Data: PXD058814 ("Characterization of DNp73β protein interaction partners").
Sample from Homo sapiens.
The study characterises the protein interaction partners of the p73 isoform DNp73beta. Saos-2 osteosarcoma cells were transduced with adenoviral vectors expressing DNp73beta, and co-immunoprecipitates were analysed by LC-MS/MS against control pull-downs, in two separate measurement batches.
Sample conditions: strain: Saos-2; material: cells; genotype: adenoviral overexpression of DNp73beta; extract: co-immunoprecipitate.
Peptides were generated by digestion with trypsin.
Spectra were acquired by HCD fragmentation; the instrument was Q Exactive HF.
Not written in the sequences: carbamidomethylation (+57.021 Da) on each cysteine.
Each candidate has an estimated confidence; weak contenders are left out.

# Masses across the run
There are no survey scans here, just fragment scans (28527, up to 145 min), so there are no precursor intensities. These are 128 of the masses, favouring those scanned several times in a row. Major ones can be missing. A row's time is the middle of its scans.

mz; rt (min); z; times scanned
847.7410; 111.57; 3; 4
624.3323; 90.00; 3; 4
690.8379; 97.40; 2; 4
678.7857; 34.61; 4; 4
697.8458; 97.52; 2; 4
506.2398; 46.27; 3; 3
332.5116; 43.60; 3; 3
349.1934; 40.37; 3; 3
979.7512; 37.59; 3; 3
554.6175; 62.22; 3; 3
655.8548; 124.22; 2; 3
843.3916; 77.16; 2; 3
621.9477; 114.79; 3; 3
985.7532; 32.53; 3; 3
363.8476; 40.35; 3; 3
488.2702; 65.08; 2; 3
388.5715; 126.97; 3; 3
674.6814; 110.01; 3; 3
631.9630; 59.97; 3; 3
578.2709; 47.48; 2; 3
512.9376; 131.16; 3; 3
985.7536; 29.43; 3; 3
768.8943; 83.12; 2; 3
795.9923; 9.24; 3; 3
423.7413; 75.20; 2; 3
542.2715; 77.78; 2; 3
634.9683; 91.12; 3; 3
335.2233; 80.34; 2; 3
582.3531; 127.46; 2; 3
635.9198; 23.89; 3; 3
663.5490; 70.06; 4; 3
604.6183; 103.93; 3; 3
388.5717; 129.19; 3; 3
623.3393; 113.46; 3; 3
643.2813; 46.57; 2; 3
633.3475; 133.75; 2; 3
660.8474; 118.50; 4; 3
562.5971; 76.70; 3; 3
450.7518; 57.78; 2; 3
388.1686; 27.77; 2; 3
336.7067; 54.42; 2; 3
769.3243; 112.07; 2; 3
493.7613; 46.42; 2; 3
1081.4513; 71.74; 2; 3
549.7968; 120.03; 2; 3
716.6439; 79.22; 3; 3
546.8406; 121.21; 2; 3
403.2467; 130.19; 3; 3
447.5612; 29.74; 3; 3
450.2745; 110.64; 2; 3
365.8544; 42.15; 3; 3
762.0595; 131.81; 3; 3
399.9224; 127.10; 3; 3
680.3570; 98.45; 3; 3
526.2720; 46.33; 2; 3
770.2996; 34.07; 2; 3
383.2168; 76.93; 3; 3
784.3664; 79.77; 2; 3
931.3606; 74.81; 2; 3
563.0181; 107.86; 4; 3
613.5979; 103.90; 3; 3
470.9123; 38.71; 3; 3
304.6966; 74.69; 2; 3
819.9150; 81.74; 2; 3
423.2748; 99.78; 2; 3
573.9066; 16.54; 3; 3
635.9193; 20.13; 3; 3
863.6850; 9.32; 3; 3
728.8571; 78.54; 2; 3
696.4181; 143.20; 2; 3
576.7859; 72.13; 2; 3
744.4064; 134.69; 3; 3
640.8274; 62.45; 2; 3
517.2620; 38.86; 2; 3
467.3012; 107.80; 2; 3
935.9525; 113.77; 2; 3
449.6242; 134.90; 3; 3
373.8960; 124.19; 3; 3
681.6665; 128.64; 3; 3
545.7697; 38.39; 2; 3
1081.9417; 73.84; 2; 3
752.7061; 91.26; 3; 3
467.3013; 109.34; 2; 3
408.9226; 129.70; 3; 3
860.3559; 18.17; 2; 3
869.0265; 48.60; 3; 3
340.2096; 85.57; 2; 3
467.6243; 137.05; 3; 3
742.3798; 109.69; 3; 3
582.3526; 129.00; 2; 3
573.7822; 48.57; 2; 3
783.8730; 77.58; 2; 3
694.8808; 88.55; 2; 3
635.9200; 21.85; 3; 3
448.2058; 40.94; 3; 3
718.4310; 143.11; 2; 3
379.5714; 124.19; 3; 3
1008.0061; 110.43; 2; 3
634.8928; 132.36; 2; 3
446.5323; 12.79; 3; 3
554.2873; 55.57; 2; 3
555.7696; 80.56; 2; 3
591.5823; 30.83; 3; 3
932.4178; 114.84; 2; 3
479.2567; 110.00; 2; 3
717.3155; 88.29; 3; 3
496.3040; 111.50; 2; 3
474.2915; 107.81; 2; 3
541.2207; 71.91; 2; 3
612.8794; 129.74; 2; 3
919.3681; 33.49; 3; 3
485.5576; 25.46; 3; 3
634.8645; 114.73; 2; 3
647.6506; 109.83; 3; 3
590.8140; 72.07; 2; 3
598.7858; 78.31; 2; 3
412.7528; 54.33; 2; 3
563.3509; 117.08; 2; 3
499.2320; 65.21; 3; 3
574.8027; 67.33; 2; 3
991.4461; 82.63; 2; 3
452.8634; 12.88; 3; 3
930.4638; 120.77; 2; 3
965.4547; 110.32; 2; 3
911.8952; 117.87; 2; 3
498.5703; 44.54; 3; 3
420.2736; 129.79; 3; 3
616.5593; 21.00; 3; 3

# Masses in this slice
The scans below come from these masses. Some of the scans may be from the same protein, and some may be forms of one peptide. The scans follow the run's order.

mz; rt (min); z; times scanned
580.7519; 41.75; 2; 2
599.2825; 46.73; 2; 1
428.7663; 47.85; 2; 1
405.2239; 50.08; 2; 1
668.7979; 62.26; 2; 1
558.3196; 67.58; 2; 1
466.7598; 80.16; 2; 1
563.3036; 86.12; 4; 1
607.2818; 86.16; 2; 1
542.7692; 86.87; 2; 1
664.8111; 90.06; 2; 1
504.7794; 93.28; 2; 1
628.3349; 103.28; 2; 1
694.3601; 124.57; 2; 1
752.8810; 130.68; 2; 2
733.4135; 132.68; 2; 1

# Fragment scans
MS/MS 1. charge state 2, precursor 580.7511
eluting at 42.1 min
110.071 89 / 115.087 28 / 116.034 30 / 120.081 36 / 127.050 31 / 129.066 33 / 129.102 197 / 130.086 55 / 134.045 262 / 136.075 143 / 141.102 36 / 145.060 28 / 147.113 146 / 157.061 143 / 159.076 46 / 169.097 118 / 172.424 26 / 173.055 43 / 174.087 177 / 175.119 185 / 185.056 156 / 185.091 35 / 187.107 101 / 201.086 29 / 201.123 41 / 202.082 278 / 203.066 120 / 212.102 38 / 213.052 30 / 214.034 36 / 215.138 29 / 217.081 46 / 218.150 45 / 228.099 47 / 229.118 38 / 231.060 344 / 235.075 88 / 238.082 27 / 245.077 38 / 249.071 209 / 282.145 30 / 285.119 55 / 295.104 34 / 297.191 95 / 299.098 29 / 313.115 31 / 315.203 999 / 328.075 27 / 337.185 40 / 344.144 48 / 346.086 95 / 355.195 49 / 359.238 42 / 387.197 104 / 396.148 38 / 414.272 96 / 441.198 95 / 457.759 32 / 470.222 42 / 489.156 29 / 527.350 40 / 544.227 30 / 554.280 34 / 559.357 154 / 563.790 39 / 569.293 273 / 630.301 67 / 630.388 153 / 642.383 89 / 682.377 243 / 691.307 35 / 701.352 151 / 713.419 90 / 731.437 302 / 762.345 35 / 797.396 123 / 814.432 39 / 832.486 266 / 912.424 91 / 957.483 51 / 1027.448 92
Peak identities: y1 +D = 134.045 | y2 +D = 249.071 | b3 +KPE = 355.195 | b4 +D = 470.222 | b5 +V = 569.293 | b6 +L = 682.377 | b7 +D = 797.396 | b8 +D = 912.424 | b9 +D = 1027.448 | y1-H2O = 116.034 | y2-H2O = 231.060 | y3-H2O = 346.086 | b3-H2O = 337.185 | int. EDV = 344.144 | int. PEDV = 441.198 | int. PEDVL = 554.280
Leading candidate: KPEDVLDDDD
Certainty: 99%
Also possible: none
Protein: Basigin (BSG, P35613)

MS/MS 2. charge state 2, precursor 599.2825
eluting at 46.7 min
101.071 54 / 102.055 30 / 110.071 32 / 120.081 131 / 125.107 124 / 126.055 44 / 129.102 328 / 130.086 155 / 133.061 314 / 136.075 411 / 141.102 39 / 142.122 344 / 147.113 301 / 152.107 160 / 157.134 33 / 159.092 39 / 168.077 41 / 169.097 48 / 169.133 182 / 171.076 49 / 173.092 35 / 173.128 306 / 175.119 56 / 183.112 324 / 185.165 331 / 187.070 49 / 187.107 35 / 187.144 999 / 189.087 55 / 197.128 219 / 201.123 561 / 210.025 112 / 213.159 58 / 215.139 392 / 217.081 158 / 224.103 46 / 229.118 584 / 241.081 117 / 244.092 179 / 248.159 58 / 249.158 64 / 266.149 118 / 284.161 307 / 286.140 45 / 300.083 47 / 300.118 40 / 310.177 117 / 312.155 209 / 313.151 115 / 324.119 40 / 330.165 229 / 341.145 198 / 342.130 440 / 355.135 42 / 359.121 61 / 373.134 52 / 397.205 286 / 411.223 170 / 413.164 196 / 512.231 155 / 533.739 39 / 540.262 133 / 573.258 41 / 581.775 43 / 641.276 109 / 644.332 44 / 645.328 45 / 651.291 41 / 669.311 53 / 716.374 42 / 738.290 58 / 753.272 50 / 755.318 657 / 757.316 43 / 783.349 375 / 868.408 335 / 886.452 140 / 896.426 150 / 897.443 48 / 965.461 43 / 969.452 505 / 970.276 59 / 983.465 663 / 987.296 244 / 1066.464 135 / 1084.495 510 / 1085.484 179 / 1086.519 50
Peak identities: y1 +K = 147.113 | y2 +Y = 310.177 | y3 +S = 397.205 | y4 +D = 512.231 | y5 +E = 641.276 | y6 +N = 755.318 | y7 +L = 868.408 | y8 +T = 969.452 | b2 +LD = 229.118 | b3 +T = 330.165 | y1-H2O = 129.102 | y1-NH3 = 130.086 | y6-NH3 = 738.290 | y9-H2O = 1066.464 | y9-H2O^2 = 533.739 | b3-H2O = 312.155 | b5-NH3 = 540.262 | b6-NH3 = 669.311 | b7-H2O = 783.349 | a2 = 201.123 | int. NED = 359.121 | Imm-E = 102.055 | Imm-Y = 136.075
Leading candidate: LDTLNEDSYK
Certainty: 99%
Also possible: none
Protein: 14-3-3 protein theta (YWHAQ, P27348) (or a close relative)

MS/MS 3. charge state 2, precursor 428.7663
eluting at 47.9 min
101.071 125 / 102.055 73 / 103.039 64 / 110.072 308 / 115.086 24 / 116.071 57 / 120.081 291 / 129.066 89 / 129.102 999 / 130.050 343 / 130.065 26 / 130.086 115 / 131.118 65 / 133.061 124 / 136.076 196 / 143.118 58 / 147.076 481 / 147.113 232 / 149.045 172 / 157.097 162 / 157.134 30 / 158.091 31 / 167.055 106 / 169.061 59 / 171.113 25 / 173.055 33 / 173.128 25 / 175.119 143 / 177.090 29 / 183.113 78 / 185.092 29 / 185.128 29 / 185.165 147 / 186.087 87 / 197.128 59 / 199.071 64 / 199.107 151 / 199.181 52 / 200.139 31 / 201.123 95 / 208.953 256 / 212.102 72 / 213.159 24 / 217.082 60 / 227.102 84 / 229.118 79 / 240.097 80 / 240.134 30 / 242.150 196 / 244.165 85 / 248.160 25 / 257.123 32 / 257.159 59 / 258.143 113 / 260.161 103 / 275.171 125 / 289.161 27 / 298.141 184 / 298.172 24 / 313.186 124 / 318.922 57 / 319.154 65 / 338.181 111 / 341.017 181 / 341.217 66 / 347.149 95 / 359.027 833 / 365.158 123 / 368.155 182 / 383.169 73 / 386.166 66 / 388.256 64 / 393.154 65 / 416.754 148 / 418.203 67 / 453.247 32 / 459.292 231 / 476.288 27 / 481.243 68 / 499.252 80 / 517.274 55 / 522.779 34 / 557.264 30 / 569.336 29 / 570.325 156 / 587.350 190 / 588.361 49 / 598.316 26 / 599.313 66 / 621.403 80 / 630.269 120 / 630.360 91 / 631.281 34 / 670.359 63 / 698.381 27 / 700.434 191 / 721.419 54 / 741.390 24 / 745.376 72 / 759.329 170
Peak identities: y1 +K = 147.113 | y2 +Q = 275.171 | y3 +I = 388.256 | y4 +A = 459.292 | y5 +Q = 587.350 | y6 +I = 700.434 | b2 +GV = 157.097 | y1-NH3 = 130.086 | y2-H2O = 257.159 | y2-NH3 = 258.143 | y5-NH3 = 570.325 | a2 = 129.102 | int. IQA = 313.186 | int. VIQ = 341.217 | Imm-Q = 101.071
Leading candidate: GVIQAIQK
Certainty: 99%
Also possible: none
Protein: Reticulon-4 (RTN4, Q9NQC3)

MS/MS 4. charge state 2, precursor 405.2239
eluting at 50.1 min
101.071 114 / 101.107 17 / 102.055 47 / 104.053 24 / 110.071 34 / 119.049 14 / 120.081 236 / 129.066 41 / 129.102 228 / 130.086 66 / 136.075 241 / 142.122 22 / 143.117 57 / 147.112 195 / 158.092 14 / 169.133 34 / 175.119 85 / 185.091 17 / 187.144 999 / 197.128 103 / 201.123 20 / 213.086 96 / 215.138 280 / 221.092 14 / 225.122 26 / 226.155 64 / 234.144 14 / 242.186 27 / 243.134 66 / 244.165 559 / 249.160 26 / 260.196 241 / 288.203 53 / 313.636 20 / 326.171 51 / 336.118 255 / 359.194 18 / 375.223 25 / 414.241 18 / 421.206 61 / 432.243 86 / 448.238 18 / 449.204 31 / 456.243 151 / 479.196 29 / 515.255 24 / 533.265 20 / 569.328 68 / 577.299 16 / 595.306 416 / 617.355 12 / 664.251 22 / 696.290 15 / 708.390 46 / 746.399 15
Peak identities: y1 +K = 147.112 | y2 +L = 260.196 | y3 +D = 375.223 | y4 +G = 432.243 | y5 +Y = 595.306 | y6 +I = 708.390 | b2 +TI = 215.138 | y1-H2O = 129.102 | y1-NH3 = 130.086 | y2-H2O = 242.186 | y5-H2O = 577.299 | b2-H2O = 197.128 | a2 = 187.144 | int. YG = 221.092 | int. YGD = 336.118 | int. IYGD = 449.204 | Imm-K = 101.107 | Imm-Y = 136.075
Leading candidate: TIYGDLK
Certainty: 99%
Also possible: none
Protein: Alanine--tRNA ligase, cytoplasmic (AARS1, P49588)

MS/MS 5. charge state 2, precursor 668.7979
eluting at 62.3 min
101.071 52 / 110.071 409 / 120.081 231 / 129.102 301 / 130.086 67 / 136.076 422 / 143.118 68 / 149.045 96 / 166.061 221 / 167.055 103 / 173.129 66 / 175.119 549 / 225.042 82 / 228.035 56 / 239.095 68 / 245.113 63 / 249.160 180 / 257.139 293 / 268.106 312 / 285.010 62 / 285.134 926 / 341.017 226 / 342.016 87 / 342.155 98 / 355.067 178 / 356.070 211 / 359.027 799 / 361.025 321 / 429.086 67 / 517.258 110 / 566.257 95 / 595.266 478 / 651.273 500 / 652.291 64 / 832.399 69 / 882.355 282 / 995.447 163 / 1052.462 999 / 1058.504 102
Peak identities: nothing assigned
Leading candidate: none found

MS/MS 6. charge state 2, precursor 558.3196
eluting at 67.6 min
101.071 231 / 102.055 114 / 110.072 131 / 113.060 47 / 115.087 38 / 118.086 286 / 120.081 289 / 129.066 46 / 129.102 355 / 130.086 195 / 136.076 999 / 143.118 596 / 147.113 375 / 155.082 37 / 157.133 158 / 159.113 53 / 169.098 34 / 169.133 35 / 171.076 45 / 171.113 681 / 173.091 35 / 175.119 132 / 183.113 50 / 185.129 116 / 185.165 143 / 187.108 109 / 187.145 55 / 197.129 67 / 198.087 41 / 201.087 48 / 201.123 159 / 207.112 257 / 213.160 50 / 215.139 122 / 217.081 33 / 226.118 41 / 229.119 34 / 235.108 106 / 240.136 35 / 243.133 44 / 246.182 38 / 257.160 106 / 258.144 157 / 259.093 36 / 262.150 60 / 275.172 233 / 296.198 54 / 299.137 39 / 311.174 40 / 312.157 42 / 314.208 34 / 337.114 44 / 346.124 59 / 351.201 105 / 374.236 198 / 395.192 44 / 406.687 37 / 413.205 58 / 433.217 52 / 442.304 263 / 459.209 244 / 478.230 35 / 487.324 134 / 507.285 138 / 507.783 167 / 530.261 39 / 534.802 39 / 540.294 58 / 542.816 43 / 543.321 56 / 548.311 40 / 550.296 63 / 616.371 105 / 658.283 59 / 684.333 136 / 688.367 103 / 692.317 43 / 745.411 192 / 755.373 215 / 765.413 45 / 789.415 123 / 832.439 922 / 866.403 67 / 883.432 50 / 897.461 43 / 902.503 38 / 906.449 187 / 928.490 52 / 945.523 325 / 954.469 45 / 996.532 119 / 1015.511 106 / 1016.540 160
Peak identities: y1 +K = 147.113 | y2 +Q = 275.172 | y3 +V = 374.236 | y4 +L = 487.324 | y5 +E = 616.371 | y6 +E = 745.411 | y7 +S = 832.439 | y8 +I = 945.523 | b2 +VA = 171.113 | y1-H2O = 129.102 | y1-NH3 = 130.086 | y2-H2O = 257.160 | y2-NH3 = 258.144 | y8-NH3 = 928.490 | a2 = 143.118 | int. SEE = 346.124 | int. ISEE = 459.209 | Imm-Q = 101.071 | Imm-E = 102.055
Leading candidate: VAISEELVQK
Certainty: 99%
Also possible: none
Protein: Reticulon-4 (RTN4, Q9NQC3)

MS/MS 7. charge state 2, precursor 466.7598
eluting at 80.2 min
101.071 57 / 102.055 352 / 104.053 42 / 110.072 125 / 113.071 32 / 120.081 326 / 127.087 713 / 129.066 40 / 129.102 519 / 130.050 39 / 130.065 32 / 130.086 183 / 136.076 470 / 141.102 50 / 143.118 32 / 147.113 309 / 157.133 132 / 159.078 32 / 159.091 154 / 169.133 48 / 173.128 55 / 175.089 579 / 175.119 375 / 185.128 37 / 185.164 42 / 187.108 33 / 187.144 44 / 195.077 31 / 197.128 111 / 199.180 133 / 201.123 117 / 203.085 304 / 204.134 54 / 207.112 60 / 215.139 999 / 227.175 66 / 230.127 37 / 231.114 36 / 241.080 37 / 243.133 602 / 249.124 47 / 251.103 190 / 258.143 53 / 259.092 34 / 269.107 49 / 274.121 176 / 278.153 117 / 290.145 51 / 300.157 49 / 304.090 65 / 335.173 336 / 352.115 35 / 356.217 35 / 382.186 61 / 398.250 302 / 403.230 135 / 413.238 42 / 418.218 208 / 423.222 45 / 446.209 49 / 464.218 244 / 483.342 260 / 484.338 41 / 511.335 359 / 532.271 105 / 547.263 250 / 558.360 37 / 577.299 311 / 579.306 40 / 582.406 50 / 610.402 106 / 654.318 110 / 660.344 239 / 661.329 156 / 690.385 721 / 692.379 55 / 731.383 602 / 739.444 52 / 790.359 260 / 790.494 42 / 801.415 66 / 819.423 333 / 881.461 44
Peak identities: y1 +K = 147.113 | y2 +M = 278.153 | y3 +G = 335.173 | y4 +E = 464.218 | y5 +I = 577.299 | y6 +I = 690.385 | y7 +E = 819.423 | b2 +LE = 243.133 | b3 +I = 356.217 | y1-H2O = 129.102 | y1-NH3 = 130.086 | y4-H2O = 446.209 | y7-H2O = 801.415 | a2 = 215.139 | int. IEG = 300.157 | int. IIEG = 413.238 | Imm-E = 102.055 | Imm-M = 104.053
Leading candidate: LEIIEGMK
Certainty: 99%
Also possible: none
Protein: 60 kDa heat shock protein, mitochondrial (HSPD1, P10809)

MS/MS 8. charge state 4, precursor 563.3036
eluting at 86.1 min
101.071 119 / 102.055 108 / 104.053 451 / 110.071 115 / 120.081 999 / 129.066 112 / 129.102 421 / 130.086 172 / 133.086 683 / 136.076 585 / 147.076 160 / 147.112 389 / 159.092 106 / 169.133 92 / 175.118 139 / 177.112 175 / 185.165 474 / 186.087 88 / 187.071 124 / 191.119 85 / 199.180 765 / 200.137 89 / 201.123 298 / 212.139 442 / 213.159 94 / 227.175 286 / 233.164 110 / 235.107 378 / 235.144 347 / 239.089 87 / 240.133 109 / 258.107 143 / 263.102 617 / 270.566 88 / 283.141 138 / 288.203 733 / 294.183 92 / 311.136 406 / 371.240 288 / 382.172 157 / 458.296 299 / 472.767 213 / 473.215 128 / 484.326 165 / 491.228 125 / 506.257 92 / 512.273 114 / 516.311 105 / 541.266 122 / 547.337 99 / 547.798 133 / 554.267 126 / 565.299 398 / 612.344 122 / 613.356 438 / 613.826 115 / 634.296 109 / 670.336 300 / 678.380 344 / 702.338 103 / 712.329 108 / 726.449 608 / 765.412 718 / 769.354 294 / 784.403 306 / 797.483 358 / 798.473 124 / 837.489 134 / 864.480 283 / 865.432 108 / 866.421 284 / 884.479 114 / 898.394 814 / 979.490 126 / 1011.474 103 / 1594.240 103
Peak identities: y1 +K = 147.112 | y5 = 612.344 | y7 +PK = 837.489 | y9^2 +GE = 512.273 | y10^2 +A = 547.798 | y12^2 +NM = 670.336 | y14^2 +DI = 784.403 | b2 +VL = 213.159 | y1-H2O = 129.102 | y1-NH3 = 130.086 | a2 = 185.165 | Imm-Q = 101.071 | Imm-E = 102.055 | Imm-M = 104.053
Leading candidate: VLAGQTLDINMAGEPKPDRPK
Certainty: 90%
Also possible: none
Protein: RNA-binding protein Raly (RALY, Q9UKM9)

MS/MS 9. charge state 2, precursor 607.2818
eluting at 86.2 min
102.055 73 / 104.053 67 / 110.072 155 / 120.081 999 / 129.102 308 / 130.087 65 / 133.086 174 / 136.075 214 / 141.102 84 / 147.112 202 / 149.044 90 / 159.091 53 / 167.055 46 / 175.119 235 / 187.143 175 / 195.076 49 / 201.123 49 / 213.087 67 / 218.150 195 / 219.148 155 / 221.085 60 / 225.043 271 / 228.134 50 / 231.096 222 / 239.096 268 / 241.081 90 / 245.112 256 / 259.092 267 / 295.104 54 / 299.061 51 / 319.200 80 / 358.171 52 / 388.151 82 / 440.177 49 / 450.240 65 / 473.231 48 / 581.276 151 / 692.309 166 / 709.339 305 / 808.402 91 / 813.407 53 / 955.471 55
Peak identities: y1 +K = 147.112 | y2 +A = 218.150 | y3 +T = 319.200 | y4 +M = 450.240 | y5 +M = 581.276 | y6 +Q = 709.339 | y7 +V = 808.402 | y8 +F = 955.471 | b2 +EE = 259.092 | y1-H2O = 129.102 | y1-NH3 = 130.087 | y2-NH3 = 201.123 | y6-NH3 = 692.309 | b2-H2O = 241.081 | b3-H2O = 388.151 | a1 = 102.055 | a2 = 231.096 | int. VQ = 228.134 | Imm-M = 104.053 | Imm-F = 120.081
Leading candidate: EEFVQMMTAK
Certainty: 99%
Also possible: none
Protein: Calmodulin-1 (CALM1, P0DP23)

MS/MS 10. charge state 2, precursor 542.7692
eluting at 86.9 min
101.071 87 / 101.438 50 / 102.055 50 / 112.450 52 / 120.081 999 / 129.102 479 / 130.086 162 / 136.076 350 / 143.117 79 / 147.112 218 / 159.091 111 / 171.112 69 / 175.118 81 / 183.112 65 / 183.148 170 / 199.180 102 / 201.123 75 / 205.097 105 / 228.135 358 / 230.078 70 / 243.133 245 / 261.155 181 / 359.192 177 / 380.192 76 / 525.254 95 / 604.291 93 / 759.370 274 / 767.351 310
Peak identities: y1 +K = 147.112 | y2 +N = 261.155 | y5 +DID = 604.291 | y6 +Y = 767.351 | b2 +FG = 205.097 | y1-H2O = 129.102 | y1-NH3 = 130.086 | int. GI-CO = 143.117 | int. GI = 171.112 | int. DN = 230.078 | Imm-F = 120.081 | Imm-Y = 136.076
Leading candidate: FGIYDIDNK
Certainty: 90%
Also possible: none
Protein: Copine-1 (CPNE1, Q99829)

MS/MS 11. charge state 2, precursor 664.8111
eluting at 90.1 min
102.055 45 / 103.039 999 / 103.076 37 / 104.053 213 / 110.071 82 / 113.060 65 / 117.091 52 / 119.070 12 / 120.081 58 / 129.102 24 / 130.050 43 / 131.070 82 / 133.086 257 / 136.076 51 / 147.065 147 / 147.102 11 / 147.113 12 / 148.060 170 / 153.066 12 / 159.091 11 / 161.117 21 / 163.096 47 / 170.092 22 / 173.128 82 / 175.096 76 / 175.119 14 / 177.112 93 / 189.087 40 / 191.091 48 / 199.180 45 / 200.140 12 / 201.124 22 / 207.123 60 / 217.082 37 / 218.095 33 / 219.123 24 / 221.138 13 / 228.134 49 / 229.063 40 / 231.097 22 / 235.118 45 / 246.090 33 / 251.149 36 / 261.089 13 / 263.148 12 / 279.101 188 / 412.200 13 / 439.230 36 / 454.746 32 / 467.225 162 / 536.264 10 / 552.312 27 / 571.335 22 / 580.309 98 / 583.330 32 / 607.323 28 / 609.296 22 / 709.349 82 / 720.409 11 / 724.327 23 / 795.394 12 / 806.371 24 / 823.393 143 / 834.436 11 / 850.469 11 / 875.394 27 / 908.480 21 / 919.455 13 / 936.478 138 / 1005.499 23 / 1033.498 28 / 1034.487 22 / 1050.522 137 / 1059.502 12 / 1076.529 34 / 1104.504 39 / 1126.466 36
Peak identities: y1 +E = 148.060 | y2 +M = 279.101 | b2 +SE = 217.082 | b4 +LH = 467.225 | b5 +I = 580.309 | b6 +E = 709.349 | b7 +N = 823.393 | b7^2 = 412.200 | b8 +L = 936.478 | b9 +N = 1050.522 | y1-H2O = 130.050 | y2-H2O = 261.089 | b7-NH3 = 806.371 | b8-NH3 = 919.455 | b9-NH3 = 1033.498 | a2 = 189.087 | a4 = 439.230 | a5 = 552.312 | a7 = 795.394 | a8 = 908.480 | Imm-E = 102.055 | Imm-M = 104.053 | Imm-H = 110.071
Leading candidate: SELHIENLNME
Certainty: 99%
Also possible: none
Protein: Basigin (BSG, P35613)

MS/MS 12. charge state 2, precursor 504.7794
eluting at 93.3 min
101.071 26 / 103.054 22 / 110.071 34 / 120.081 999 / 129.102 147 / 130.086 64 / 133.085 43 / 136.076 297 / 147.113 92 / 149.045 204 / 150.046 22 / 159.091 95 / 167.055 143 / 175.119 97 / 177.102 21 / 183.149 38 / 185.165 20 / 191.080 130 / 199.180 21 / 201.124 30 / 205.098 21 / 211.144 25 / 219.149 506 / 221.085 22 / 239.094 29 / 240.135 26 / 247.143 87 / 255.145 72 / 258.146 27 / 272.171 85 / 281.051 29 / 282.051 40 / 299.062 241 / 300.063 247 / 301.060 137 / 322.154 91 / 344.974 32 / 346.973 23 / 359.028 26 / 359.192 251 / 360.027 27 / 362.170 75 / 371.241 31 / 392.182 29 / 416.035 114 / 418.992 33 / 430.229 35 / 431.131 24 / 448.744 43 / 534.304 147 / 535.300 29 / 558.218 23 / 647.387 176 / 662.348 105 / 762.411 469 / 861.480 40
Peak identities: y1 +R = 175.119 | y2 +P = 272.171 | y3 +V = 371.241 | y4 +Y = 534.304 | y5 +L = 647.387 | y6 +D = 762.411 | y7 +V = 861.480 | b2 +FV = 247.143 | b3 +D = 362.170 | y2-NH3 = 255.145 | a2 = 219.149 | int. DLY = 392.182 | Imm-F = 120.081 | Imm-Y = 136.076
Leading candidate: FVDLYVPR
Certainty: 99%
Also possible: none
Protein: Small ribosomal subunit protein eS21 (RPS21, P63220)

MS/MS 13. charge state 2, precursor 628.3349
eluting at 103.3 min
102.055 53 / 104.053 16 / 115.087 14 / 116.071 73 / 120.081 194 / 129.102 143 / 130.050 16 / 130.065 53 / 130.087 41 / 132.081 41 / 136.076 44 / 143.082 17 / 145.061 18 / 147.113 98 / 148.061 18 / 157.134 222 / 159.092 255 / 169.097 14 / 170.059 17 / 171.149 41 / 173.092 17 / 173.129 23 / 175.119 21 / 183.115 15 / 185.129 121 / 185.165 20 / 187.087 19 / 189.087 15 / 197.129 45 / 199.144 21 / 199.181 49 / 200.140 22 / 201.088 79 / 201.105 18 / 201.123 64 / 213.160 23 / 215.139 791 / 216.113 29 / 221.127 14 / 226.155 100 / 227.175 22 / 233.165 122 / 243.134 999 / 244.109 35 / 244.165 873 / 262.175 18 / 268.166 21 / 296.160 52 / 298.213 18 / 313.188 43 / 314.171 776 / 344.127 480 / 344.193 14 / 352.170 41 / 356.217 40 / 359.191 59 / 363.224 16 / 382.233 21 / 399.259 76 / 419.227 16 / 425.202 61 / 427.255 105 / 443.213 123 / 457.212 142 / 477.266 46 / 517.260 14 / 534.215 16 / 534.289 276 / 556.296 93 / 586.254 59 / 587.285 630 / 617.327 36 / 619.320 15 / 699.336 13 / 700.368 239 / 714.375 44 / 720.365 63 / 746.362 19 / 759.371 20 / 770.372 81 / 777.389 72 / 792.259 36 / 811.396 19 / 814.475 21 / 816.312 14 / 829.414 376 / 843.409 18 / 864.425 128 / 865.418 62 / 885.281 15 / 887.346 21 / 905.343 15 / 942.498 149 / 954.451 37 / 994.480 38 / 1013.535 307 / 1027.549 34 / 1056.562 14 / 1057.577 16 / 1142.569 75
Peak identities: y1 +K = 147.113 | y2 +P = 244.165 | y3 +D = 359.191 | y5 +PM = 587.285 | y6 +L = 700.368 | y7 +E = 829.414 | y8 +I = 942.498 | y9 +A = 1013.535 | y10 +E = 1142.569 | b2 +IE = 243.134 | b3 +A = 314.171 | b4 +I = 427.255 | b5 +E = 556.296 | y1-H2O = 129.102 | y1-NH3 = 130.087 | y2-H2O = 226.155 | y7-H2O = 811.396 | b3-H2O = 296.160 | a2 = 215.139 | a4 = 399.259 | int. AI-CO = 157.134 | int. EA-CO = 173.092 | int. AI = 185.129 | int. EA = 201.088 | int. PMD = 344.127 | int. IEL = 356.217 | int. EAIE = 443.213 | int. LPMD = 457.212 | Imm-E = 102.055 | Imm-M = 104.053
Leading candidate: IEAIELPMDPK
Certainty: 99%
Also possible: none
Protein: Heterogeneous nuclear ribonucleoprotein A/B (HNRNPAB, Q99729)

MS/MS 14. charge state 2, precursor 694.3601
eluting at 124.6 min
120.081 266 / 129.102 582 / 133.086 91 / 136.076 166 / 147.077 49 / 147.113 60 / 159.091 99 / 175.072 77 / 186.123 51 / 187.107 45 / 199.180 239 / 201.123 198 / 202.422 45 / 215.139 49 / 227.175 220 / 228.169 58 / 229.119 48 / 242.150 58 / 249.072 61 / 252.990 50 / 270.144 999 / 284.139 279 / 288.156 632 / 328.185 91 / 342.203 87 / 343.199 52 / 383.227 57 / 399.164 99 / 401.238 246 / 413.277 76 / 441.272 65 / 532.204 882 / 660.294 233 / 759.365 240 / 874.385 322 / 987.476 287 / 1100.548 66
Peak identities: y2 +DD = 249.072 | y4 +PW = 532.204 | y5 +K = 660.294 | y6 +V = 759.365 | y7 +D = 874.385 | y8 +L = 987.476 | y9 +L = 1100.548 | b2 +SS = 175.072 | b3 +I = 288.156 | b4 +L = 401.238 | b3-H2O = 270.144 | b4-H2O = 383.227 | a2 = 147.077 | int. IL-CO = 199.180 | int. SI = 201.123 | int. IL = 227.175 | int. VK = 228.169 | int. LD = 229.119 | int. PW = 284.139 | int. LDV = 328.185 | int. LLD = 342.203 | int. DVK = 343.199 | int. PWD = 399.164 | int. LLDV = 441.272 | Imm-W = 159.091
Leading candidate: SSILLDVKPWDD
Certainty: 99%
Also possible: none
Protein: Elongation factor 1-delta (EEF1D, P29692) (or a close relative)

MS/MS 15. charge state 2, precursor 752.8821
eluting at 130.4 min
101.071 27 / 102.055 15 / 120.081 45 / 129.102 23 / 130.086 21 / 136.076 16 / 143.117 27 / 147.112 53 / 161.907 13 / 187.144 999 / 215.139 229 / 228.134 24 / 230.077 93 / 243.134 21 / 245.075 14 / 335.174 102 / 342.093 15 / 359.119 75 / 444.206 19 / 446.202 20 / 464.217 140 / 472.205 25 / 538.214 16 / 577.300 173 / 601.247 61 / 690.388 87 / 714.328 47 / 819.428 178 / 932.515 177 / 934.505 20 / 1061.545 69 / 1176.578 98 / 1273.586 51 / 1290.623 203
Compared with scan 7, the neutral mass is about 572.24 Da heavier. Shared peaks include scan 7's y1, y3, y4, y5, y6 and y7.
Peak identities: y1 +K = 147.112 | y3 +GM = 335.174 | y4 +E = 464.217 | y5 +I = 577.300 | y6 +I = 690.388 | y7 +E = 819.428 | y8 +L = 932.515 | y9 +E = 1061.545 | y10 +D = 1176.578 | y11 +N = 1290.623 | b2 +TL = 215.139 | b4 +ND = 444.206 | y1-H2O = 129.102 | y1-NH3 = 130.086 | y4-H2O = 446.202 | y11-NH3 = 1273.586 | a2 = 187.144 | int. LN = 228.134 | int. ND = 230.077 | int. EL = 243.134 | int. DE = 245.075 | int. NDE = 359.119 | int. LNDE = 472.205 | Imm-E = 102.055
Leading candidate: TLNDELEIIEGMK
Certainty: 99%
Also possible: none
Protein: 60 kDa heat shock protein, mitochondrial (HSPD1, P10809)

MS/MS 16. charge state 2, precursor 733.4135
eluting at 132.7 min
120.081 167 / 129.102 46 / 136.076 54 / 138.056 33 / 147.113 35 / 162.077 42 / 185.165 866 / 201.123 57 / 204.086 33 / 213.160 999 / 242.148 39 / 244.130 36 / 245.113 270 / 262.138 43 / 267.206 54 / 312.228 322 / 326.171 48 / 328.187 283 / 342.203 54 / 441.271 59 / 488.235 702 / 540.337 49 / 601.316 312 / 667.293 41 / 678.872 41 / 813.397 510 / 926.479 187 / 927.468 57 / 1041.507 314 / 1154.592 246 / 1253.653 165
Peak identities: y1 +K = 147.113 | y2 +D = 262.138 | y4 +PE = 488.235 | y5 +L = 601.316 | y7 +PD = 813.397 | y8 +L = 926.479 | y9 +D = 1041.507 | y10 +L = 1154.592 | y11 +V = 1253.653 | b2 +LV = 213.160 | b3 +V = 312.228 | b5 +LD = 540.337 | y1-H2O = 129.102 | y2-H2O = 244.130 | y2-NH3 = 245.113 | a2 = 185.165 | int. DLP = 326.171 | int. VLD = 328.187 | int. LDL = 342.203 | int. VLDL = 441.271 | int. PDLPED = 667.293
Leading candidate: LVVLDLPDLPEDK
Certainty: 99%
Also possible: none
Protein: Hypoxia up-regulated protein 1 (HYOU1, Q9Y4L1)

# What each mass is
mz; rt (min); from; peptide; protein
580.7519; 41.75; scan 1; KPEDVLDDDD; BSG
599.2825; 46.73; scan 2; LDTLNEDSYK; YWHAQ (or a close relative)
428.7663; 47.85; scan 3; GVIQAIQK; RTN4
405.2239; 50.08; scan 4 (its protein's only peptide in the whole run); TIYGDLK; AARS1 (rests on one peptide)
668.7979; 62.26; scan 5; unlabelled; -
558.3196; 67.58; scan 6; VAISEELVQK; RTN4
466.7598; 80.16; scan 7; LEIIEGMK; HSPD1
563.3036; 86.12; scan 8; VLAGQTLDINMAGEPKPDRPK; RALY
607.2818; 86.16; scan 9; EEFVQMMTAK; CALM1
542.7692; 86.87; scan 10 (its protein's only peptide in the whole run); FGIYDIDNK; CPNE1 (rests on one peptide)
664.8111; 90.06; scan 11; SELHIENLNME; BSG
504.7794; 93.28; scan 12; FVDLYVPR; RPS21
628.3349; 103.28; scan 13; IEAIELPMDPK; HNRNPAB
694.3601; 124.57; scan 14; SSILLDVKPWDD; EEF1D (or a close relative)
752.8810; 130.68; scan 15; TLNDELEIIEGMK; HSPD1
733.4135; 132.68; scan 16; LVVLDLPDLPEDK; HYOU1

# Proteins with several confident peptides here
- Scans 1 and 11: 2 peptides of Basigin (BSG, P35613). These scans cover residues 283-293 and 350-359 of its 385 residues.
- Scans 3 and 6: 2 peptides of Reticulon-4 (RTN4, Q9NQC3). These scans cover residues 1059-1066 and 1081-1090 of its 1192 residues.
- Scans 7 and 15: 2 peptides of 60 kDa heat shock protein, mitochondrial (HSPD1, P10809). These scans cover residues 206-218 of its 573 residues.